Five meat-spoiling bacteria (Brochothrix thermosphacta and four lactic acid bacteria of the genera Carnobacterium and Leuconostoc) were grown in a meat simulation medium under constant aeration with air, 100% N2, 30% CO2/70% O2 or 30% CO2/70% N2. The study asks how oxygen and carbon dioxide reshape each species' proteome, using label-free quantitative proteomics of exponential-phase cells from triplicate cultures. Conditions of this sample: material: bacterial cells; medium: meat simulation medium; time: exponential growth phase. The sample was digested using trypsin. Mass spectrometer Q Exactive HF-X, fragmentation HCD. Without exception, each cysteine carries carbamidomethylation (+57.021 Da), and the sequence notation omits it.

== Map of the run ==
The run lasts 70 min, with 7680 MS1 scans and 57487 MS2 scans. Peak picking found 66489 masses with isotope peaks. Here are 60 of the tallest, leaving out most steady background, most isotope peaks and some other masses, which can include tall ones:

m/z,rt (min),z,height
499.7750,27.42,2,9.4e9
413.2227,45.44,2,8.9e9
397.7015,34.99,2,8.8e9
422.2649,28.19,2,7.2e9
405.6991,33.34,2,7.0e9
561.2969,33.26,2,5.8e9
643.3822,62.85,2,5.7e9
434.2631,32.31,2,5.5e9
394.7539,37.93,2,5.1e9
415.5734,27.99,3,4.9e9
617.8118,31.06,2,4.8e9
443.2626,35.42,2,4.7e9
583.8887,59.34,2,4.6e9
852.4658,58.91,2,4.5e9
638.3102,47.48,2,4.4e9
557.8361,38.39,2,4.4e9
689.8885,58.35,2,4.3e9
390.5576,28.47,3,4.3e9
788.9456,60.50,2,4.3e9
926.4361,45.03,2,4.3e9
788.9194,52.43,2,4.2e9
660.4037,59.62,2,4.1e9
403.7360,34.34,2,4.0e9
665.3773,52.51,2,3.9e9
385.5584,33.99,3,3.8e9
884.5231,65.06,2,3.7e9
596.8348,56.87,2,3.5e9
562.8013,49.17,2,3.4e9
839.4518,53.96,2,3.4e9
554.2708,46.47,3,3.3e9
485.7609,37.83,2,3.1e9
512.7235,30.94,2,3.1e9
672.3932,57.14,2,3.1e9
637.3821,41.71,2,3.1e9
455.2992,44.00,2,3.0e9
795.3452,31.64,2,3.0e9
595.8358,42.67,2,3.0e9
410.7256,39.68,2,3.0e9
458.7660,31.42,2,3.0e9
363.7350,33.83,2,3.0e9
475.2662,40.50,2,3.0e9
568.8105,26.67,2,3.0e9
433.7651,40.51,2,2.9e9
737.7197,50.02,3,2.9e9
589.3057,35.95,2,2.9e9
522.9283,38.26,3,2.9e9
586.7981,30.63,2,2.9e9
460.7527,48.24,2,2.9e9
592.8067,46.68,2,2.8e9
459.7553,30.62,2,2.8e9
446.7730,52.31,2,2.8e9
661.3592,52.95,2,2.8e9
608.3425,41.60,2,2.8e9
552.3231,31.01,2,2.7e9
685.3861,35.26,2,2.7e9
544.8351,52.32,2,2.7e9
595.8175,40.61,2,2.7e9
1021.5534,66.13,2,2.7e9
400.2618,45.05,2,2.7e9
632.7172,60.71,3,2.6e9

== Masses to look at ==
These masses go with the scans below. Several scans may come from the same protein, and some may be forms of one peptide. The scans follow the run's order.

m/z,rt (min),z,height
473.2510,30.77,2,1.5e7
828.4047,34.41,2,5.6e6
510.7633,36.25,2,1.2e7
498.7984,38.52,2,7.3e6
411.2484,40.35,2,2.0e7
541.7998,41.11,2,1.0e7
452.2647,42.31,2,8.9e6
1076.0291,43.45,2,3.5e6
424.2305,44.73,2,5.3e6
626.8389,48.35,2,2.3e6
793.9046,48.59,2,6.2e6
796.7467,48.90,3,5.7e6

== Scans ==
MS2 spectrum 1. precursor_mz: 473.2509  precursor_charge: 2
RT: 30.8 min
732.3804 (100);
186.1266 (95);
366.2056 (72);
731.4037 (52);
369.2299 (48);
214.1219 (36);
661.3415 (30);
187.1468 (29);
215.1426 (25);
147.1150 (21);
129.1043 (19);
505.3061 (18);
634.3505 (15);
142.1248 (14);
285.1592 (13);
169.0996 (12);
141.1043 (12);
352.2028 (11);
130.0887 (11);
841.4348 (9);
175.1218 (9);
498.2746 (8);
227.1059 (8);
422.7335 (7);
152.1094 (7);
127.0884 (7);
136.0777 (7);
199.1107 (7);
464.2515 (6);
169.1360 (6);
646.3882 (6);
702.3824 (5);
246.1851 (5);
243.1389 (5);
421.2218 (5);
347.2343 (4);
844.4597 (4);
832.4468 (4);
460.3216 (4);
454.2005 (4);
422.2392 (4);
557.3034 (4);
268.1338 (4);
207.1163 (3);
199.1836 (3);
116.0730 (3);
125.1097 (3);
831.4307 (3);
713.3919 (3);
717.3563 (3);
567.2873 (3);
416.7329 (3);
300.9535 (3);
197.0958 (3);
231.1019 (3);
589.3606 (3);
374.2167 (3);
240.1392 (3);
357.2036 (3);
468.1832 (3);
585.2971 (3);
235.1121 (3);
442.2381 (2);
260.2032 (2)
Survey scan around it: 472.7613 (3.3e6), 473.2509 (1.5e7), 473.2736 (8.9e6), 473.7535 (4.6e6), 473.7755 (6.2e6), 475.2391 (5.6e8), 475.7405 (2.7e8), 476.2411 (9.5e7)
Possible peptides:
* NVAYEPPR [very strong, 99%]
Source protein: Cell division protein FtsK (CNY62_00040, A0A291KJB9)
Peak annotations:
  175.1218 y1+
  369.2299 y3+
  498.2746 y4+
  661.3415 y5+
  732.3804 y6+
  214.1219 b2+
  285.1592 b3+
  352.2028 y3-NH3+
  197.0958 b2-NH3+
  268.1338 b3-NH3+
  186.1266 a2+
  199.1107 EP-CO internal
  207.1163 AY-CO internal
  227.1059 EP internal
  235.1121 AY internal
  136.0777 immonium Y

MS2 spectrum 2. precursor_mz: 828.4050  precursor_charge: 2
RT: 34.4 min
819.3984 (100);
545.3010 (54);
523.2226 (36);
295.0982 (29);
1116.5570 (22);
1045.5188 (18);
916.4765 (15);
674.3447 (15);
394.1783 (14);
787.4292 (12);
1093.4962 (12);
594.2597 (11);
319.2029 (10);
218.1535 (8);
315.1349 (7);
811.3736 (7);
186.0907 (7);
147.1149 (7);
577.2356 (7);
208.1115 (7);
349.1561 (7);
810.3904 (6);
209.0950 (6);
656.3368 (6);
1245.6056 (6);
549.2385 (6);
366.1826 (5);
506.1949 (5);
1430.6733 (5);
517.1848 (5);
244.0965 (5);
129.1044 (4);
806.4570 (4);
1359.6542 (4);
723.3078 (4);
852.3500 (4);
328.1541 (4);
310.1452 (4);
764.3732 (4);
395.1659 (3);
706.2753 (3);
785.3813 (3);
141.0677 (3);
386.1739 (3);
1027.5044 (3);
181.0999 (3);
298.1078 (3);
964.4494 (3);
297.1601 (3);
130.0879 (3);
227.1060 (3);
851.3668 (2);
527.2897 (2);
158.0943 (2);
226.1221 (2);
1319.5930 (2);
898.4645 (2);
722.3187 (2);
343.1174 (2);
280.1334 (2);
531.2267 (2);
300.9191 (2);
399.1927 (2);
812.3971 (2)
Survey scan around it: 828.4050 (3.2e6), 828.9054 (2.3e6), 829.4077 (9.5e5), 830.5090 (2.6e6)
Possible peptides:
* QPANEAEEIEPETAK [very strong, 99%]
Source protein: Cell division protein FtsK (CNY62_00040, A0A291KJB9)
Peak annotations:
  147.1149 y1+
  218.1535 y2+
  319.2029 y3+
  545.3010 y5+
  674.3447 y6+
  787.4292 y7+
  916.4765 y8+
  1045.5188 y9+
  1116.5570 y10+
  1245.6056 y11+
  1359.6542 y12+
  1430.6733 y13+
  764.3732 y14++
  226.1221 b2+
  297.1601 b3+
  129.1044 y1-H2O+
  130.0879 y1-NH3+
  527.2897 y5-H2O+
  656.3368 y6-H2O+
  898.4645 y8-H2O+
  1027.5044 y9-H2O+
  208.1115 b2-H2O+
  209.0950 b2-NH3+
  280.1334 b3-NH3+
  394.1783 b4-NH3+
  523.2226 b5-NH3+
  594.2597 b6-NH3+
  722.3187 b7-H2O+
  723.3078 b7-NH3+
  851.3668 b8-H2O+
  852.3500 b8-NH3+
  964.4494 b9-H2O+
  1093.4962 b10-H2O+
  1319.5930 b12-H2O+
  819.3984 p-H2O++
  158.0943 AN-CO internal
  186.0907 AN internal
  227.1060 EP internal
  244.0965 NE internal
  310.1452 PET-H2O internal
  315.1349 ANE internal
  328.1541 PET internal
  386.1739 ANEA internal
  399.1927 PETA internal

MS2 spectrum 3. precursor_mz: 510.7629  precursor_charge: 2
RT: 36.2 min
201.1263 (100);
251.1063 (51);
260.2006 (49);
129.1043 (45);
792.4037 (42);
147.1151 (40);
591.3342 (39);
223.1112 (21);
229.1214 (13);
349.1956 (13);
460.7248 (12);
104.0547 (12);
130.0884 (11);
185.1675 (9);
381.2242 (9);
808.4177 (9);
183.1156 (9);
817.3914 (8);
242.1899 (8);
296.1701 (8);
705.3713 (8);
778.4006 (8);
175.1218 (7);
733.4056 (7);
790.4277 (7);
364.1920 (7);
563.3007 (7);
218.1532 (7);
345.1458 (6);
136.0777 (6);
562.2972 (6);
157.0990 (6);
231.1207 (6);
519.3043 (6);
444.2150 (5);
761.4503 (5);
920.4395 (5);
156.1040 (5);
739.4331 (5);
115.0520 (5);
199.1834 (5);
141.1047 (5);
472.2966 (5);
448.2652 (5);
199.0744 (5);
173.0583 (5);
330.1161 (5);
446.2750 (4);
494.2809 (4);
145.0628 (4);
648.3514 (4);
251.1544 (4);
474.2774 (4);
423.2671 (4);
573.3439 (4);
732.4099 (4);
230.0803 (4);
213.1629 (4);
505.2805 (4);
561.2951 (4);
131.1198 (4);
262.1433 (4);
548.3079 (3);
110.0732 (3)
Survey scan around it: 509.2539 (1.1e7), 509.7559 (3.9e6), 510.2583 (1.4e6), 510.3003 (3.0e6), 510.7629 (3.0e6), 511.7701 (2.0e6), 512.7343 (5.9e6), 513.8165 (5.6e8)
Possible peptides:
* DISGEAVMAK [very strong, 99%]
Source protein: Cell division protein FtsK (CNY62_00040, A0A291KJB9)
Peak annotations:
  147.1151 y1+
  218.1532 y2+
  349.1956 y3+
  448.2652 y4+
  519.3043 y5+
  648.3514 y6+
  705.3713 y7+
  792.4037 y8+
  229.1214 b2+
  129.1043 y1-H2O+
  130.0884 y1-NH3+
  201.1263 a2+
  345.1458 SGEA internal
  104.0547 immonium M

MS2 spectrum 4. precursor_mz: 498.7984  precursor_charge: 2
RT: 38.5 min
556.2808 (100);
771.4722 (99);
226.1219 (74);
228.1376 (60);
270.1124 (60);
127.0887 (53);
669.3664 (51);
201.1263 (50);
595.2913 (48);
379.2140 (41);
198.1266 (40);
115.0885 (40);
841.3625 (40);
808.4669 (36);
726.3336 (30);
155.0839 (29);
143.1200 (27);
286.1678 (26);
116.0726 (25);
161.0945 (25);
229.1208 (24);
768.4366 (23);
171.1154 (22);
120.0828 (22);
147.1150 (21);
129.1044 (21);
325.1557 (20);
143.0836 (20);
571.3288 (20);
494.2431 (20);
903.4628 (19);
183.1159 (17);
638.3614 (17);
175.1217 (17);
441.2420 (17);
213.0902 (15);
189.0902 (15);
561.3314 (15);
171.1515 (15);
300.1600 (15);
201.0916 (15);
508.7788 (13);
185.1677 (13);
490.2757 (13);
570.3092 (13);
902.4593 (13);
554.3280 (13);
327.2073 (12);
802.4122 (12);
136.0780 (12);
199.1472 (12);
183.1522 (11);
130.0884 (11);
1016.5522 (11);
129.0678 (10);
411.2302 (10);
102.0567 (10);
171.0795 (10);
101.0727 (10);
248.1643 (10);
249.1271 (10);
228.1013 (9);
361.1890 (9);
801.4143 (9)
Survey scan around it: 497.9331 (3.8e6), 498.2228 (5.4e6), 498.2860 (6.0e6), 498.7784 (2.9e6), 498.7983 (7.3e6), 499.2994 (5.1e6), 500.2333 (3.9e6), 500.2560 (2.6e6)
Possible peptides: unknown

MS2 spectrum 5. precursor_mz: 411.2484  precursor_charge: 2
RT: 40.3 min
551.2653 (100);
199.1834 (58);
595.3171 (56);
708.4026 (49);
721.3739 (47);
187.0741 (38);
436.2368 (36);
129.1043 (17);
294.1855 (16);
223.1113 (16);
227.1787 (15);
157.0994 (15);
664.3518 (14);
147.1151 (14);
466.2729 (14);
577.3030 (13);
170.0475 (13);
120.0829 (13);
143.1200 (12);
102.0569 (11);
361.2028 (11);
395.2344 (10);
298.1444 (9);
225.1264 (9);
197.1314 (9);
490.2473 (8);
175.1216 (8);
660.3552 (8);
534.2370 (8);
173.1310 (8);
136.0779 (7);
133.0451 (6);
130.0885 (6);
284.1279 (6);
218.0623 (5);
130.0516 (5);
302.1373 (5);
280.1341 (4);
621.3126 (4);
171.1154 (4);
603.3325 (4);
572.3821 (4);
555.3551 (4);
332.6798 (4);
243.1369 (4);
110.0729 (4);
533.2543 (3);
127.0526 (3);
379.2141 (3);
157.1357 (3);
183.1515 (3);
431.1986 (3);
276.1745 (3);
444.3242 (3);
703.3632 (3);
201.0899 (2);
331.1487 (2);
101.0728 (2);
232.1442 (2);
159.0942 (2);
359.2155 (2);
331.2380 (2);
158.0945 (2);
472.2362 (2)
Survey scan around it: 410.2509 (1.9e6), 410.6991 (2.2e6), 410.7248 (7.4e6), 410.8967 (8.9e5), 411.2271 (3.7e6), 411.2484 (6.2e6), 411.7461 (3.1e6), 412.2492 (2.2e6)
Possible peptides:
* ILEATFK [very strong, 99%]
Source protein: Cell division protein FtsK (CNY62_00040, A0A291KJB9)
Peak annotations:
  147.1151 y1+
  294.1855 y2+
  395.2344 y3+
  466.2729 y4+
  595.3171 y5+
  708.4026 y6+
  227.1787 b2+
  129.1043 y1-H2O+
  130.0885 y1-NH3+
  276.1745 y2-H2O+
  225.1264 y4-NH3++
  577.3030 y5-H2O+
  199.1834 a2+
  284.1279 EAT-H2O internal
  302.1373 EAT internal
  102.0569 immonium E
  120.0829 immonium F

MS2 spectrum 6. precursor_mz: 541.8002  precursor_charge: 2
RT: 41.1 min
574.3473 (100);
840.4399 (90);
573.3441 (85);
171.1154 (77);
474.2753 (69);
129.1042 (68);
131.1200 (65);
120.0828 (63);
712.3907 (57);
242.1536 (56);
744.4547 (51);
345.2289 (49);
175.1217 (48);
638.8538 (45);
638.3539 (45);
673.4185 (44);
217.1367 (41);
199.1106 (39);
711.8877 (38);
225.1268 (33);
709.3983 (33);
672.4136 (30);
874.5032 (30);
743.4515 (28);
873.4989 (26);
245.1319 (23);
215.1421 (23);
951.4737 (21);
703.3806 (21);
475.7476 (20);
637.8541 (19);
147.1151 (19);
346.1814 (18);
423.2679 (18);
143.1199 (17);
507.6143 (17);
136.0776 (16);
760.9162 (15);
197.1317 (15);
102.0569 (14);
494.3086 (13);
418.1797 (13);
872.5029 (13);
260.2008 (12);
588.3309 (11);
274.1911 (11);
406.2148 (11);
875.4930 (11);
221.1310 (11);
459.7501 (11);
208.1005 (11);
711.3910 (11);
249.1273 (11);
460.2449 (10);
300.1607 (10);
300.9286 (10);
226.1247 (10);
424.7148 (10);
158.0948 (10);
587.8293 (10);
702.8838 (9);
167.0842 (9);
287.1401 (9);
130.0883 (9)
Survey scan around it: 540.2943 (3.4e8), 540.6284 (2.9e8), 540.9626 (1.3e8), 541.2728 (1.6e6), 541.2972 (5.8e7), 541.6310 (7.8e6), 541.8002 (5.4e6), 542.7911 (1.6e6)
Possible peptides:
* LQMSQAYLK with an M+1 precursor [very strong, 99%]
Source protein: Transcriptional regulator (CNY62_10265, A0A1D2LFT7)
Peak annotations:
  147.1151 y1+
  260.2008 y2+
  423.2679 y3+
  494.3086 y4+
  709.3983 y6+
  840.4399 y7+
  242.1536 b2+
  129.1042 y1-H2O+
  130.0883 y1-NH3+
  951.4737 y8-NH3+
  475.7476 y8-H2O++
  225.1268 b2-NH3+
  136.0776 immonium Y

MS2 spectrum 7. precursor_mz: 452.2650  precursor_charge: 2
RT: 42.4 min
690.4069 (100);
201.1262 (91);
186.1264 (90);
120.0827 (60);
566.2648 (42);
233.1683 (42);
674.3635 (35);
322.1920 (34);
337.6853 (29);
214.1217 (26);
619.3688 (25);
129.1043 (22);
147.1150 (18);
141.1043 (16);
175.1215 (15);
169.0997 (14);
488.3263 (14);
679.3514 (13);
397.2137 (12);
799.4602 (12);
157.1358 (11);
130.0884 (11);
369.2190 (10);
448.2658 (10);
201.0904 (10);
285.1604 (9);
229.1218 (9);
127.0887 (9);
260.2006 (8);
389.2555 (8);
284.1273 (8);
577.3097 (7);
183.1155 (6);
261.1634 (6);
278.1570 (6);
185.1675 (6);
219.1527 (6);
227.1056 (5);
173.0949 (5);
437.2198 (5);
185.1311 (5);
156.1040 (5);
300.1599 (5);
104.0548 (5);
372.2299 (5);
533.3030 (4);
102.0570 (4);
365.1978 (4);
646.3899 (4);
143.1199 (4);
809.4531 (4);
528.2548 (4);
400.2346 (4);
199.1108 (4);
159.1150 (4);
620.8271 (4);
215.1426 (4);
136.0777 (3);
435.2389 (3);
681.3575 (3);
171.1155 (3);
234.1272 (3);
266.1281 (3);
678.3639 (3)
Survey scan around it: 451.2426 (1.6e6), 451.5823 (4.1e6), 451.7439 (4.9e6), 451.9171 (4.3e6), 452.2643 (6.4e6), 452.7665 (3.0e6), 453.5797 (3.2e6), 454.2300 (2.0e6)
Possible peptides:
* NVAMVTLR [very strong, 99%]
Source protein: Cell division protein FtsK (CNY62_00040, A0A291KJB9)
Peak annotations:
  175.1215 y1+
  389.2555 y3+
  488.3263 y4+
  619.3688 y5+
  690.4069 y6+
  214.1217 b2+
  285.1604 b3+
  372.2299 y3-NH3+
  186.1264 a2+
  104.0548 immonium M
Looks chimeric with: GHAVITELTGEVK/3 at m/z 451.92, with y1+ 147.1150, b3+ 266.1281, b4+ 365.1978, y5+ 533.3030, y6+ 646.3899

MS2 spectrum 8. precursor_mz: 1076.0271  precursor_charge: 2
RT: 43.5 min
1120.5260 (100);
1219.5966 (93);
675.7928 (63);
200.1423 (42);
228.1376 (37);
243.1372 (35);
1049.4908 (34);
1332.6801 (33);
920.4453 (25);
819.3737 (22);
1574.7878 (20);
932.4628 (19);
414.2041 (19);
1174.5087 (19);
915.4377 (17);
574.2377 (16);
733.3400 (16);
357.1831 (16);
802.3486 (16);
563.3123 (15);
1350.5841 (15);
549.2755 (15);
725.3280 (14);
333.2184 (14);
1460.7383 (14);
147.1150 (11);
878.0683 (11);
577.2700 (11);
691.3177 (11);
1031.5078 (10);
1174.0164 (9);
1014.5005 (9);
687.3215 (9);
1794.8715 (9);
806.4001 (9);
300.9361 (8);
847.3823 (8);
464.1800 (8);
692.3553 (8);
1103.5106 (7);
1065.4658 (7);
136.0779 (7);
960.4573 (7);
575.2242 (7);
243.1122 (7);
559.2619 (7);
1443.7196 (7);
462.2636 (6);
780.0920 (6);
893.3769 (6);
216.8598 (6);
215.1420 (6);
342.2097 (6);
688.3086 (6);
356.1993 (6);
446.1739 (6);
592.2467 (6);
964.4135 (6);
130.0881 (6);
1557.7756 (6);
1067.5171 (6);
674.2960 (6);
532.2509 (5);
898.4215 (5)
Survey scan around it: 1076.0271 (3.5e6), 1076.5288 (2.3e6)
Possible peptides:
* NIEGYNQIVAENNETESVK [very strong, 99%]
Source protein: Cell division protein FtsK (CNY62_00040, A0A291KJB9)
Peak annotations:
  147.1150 y1+
  333.2184 y3+
  462.2636 y4+
  563.3123 y5+
  692.3553 y6+
  806.4001 y7+
  920.4453 y8+
  1049.4908 y9+
  1120.5260 y10+
  1219.5966 y11+
  1332.6801 y12+
  1460.7383 y13+
  1574.7878 y14+
  1794.8715 y16+
  228.1376 b2+
  357.1831 b3+
  414.2041 b4+
  577.2700 b5+
  691.3177 b6+
  819.3737 b7+
  932.4628 b8+
  130.0881 y1-NH3+
  1103.5106 y10-NH3+
  1443.7196 y13-NH3+
  559.2619 b5-H2O+
  802.3486 b7-NH3+
  915.4377 b8-NH3+
  1014.5005 b9-NH3+
  200.1423 a2+
  549.2755 a5+
  1067.5171 p-NH3++
  215.1420 IE-CO internal
  243.1122 NQ internal
  243.1372 IE internal
  356.1993 NQI internal
  136.0779 immonium Y

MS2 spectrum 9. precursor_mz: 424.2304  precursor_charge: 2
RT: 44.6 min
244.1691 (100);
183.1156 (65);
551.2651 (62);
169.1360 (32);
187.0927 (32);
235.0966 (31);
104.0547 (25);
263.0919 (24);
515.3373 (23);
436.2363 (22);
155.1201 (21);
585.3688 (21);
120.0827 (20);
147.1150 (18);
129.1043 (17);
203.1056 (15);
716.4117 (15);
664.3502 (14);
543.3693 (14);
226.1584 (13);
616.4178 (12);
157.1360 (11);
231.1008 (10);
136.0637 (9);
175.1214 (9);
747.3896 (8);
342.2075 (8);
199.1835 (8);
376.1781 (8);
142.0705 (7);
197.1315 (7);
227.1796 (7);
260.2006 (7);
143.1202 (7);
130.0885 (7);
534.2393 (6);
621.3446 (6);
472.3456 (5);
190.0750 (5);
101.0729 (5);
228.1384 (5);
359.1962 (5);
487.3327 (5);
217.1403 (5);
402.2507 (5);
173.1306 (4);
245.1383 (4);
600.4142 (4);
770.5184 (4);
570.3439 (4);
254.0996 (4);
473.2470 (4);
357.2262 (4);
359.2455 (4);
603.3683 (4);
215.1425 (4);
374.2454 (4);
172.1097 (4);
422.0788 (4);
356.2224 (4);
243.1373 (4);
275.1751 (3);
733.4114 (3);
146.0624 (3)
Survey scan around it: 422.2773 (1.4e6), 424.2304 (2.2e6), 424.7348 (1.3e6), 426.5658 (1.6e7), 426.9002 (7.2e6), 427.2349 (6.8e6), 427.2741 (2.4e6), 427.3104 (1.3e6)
Possible peptides:
* MMLIDPK [very strong, 99%]
Source protein: Cell division protein FtsK (CNY62_00040, A0A291KJB9)
Peak annotations:
  147.1150 y1+
  244.1691 y2+
  359.1962 y3+
  585.3688 y5+
  716.4117 y6+
  263.0919 b2+
  376.1781 b3+
  129.1043 y1-H2O+
  130.0885 y1-NH3+
  226.1584 y2-H2O+
  235.0966 a2+
  342.2075 LID internal
  473.2470 MLID internal
  104.0547 immonium M

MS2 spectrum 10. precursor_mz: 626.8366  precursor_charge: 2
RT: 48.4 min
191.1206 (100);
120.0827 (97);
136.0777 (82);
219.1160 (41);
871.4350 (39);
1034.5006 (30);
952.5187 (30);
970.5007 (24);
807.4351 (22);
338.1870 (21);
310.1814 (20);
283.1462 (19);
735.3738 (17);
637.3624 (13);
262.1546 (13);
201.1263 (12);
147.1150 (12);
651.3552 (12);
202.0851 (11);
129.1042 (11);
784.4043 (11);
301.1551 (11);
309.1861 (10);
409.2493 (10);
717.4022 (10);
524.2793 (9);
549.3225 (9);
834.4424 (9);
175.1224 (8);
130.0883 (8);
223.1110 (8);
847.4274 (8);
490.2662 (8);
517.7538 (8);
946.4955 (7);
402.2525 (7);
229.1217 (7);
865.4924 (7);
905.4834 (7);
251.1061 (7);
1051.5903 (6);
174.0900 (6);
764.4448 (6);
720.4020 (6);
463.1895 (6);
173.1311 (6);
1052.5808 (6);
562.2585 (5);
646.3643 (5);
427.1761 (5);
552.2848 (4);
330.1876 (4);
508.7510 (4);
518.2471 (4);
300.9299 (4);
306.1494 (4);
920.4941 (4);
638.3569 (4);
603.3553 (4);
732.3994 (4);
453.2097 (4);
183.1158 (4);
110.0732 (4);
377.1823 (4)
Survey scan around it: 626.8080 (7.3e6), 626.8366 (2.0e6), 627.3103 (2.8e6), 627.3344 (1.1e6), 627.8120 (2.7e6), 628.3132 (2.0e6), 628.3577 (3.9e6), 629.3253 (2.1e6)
Possible peptides:
* ISFAVSSAIDSR [strong, 90%]
Source protein: Cell division protein FtsK (CNY62_00040, A0A291KJB9)
Peak annotations:
  175.1224 y1+
  262.1546 y2+
  377.1823 y3+
  490.2662 y4+
  735.3738 y7+
  834.4424 y8+
  905.4834 y9+
  201.1263 b2+
  183.1158 b2-H2O+
  330.1876 b3-H2O+
  173.1311 a2+
  306.1494 SFA internal
  120.0827 immonium F
Looks chimeric with: AFYSM(+15.99)LDVYK/2 at m/z 626.81, with y1+ 147.1150, b2+ 219.1160, y2+ 310.1814, y3+ 409.2493, y4+ 524.2793, y5+ 637.3624, y6+ 784.4043, y7+ 871.4350, y8+ 1034.5006

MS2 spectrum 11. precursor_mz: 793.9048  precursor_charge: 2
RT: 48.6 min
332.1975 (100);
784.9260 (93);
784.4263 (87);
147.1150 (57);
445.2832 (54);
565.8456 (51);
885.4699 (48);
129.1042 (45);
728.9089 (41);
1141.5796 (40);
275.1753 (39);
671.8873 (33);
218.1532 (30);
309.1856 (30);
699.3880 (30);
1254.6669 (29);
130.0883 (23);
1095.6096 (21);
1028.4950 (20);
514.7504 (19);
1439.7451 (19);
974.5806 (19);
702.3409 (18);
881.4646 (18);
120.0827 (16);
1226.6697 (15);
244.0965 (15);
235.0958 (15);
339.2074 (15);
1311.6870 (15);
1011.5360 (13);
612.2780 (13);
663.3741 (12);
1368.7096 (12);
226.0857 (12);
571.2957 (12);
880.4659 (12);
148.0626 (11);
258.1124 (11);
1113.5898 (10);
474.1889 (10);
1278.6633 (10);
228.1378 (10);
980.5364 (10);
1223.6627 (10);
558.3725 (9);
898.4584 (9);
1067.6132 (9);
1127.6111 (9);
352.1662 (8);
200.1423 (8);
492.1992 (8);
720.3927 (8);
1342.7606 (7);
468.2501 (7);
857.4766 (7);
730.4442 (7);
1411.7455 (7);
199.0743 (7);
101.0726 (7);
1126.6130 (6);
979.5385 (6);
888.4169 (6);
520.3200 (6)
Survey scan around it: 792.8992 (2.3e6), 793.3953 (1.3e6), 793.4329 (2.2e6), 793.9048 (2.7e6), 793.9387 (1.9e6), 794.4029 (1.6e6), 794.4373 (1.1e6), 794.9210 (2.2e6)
Possible peptides:
* RVNVTEWPIQESE [strong, 90%]
Source protein: Cell division protein FtsK (CNY62_00040, A0A291KJB9)
Peak annotations:
  148.0626 y1+
  235.0958 y2+
  492.1992 y4+
  702.3409 y6+
  888.4169 y7+
  699.3880 b6+
  885.4699 b7+
  1095.6096 b9+
  1223.6627 b10+
  1439.7451 b12+
  474.1889 y4-H2O+
  857.4766 a7+
  1067.6132 a9+
  1411.7455 a12+
  101.0726 immonium Q

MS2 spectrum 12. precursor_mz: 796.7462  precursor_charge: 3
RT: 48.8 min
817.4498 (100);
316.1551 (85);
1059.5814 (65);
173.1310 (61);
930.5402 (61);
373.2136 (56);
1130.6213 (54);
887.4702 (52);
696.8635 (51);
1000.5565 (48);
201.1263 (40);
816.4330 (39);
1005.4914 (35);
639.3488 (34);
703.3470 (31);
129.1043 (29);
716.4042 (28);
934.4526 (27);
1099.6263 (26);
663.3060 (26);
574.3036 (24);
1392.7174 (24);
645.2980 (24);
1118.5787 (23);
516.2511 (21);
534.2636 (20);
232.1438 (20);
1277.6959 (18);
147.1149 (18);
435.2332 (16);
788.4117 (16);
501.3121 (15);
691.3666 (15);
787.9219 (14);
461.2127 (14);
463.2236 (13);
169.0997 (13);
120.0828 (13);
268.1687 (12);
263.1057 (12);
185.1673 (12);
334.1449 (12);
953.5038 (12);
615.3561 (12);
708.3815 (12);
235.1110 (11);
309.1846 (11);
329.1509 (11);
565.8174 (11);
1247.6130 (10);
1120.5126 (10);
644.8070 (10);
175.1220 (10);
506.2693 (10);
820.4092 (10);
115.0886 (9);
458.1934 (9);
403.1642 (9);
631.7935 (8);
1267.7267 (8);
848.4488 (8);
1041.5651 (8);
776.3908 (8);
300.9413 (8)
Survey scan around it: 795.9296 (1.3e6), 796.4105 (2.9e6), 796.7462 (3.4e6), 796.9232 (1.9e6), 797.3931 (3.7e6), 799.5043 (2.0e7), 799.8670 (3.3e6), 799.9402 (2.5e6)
Possible peptides: unassigned

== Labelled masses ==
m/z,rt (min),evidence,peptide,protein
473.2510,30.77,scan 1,NVAYEPPR,Cell division protein FtsK (A0A291KJB9)
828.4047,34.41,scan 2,QPANEAEEIEPETAK,Cell division protein FtsK (A0A291KJB9)
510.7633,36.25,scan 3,DISGEAVMAK,Cell division protein FtsK (A0A291KJB9)
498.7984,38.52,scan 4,unknown,-
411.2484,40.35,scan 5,ILEATFK,Cell division protein FtsK (A0A291KJB9)
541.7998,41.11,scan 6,LQMSQAYLK with an M+1 precursor,Transcriptional regulator (A0A1D2LFT7)
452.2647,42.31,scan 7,NVAMVTLR,Cell division protein FtsK (A0A291KJB9)
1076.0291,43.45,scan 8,NIEGYNQIVAENNETESVK,Cell division protein FtsK (A0A291KJB9)
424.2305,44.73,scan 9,MMLIDPK,Cell division protein FtsK (A0A291KJB9)
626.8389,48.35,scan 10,ISFAVSSAIDSR,Cell division protein FtsK (A0A291KJB9)
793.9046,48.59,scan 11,RVNVTEWPIQESE,Cell division protein FtsK (A0A291KJB9)
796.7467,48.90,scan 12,unknown,-

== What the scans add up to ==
- Scans 1, 2, 3, 5, 7, 8, 9, 10 and 11: 9 peptides of Cell division protein FtsK (CNY62_00040, A0A291KJB9). These scans cover residues 175-197, 286-292, 361-368, 390-399, 438-444, 493-511, 578-589 and 717-729 of its 729 residues.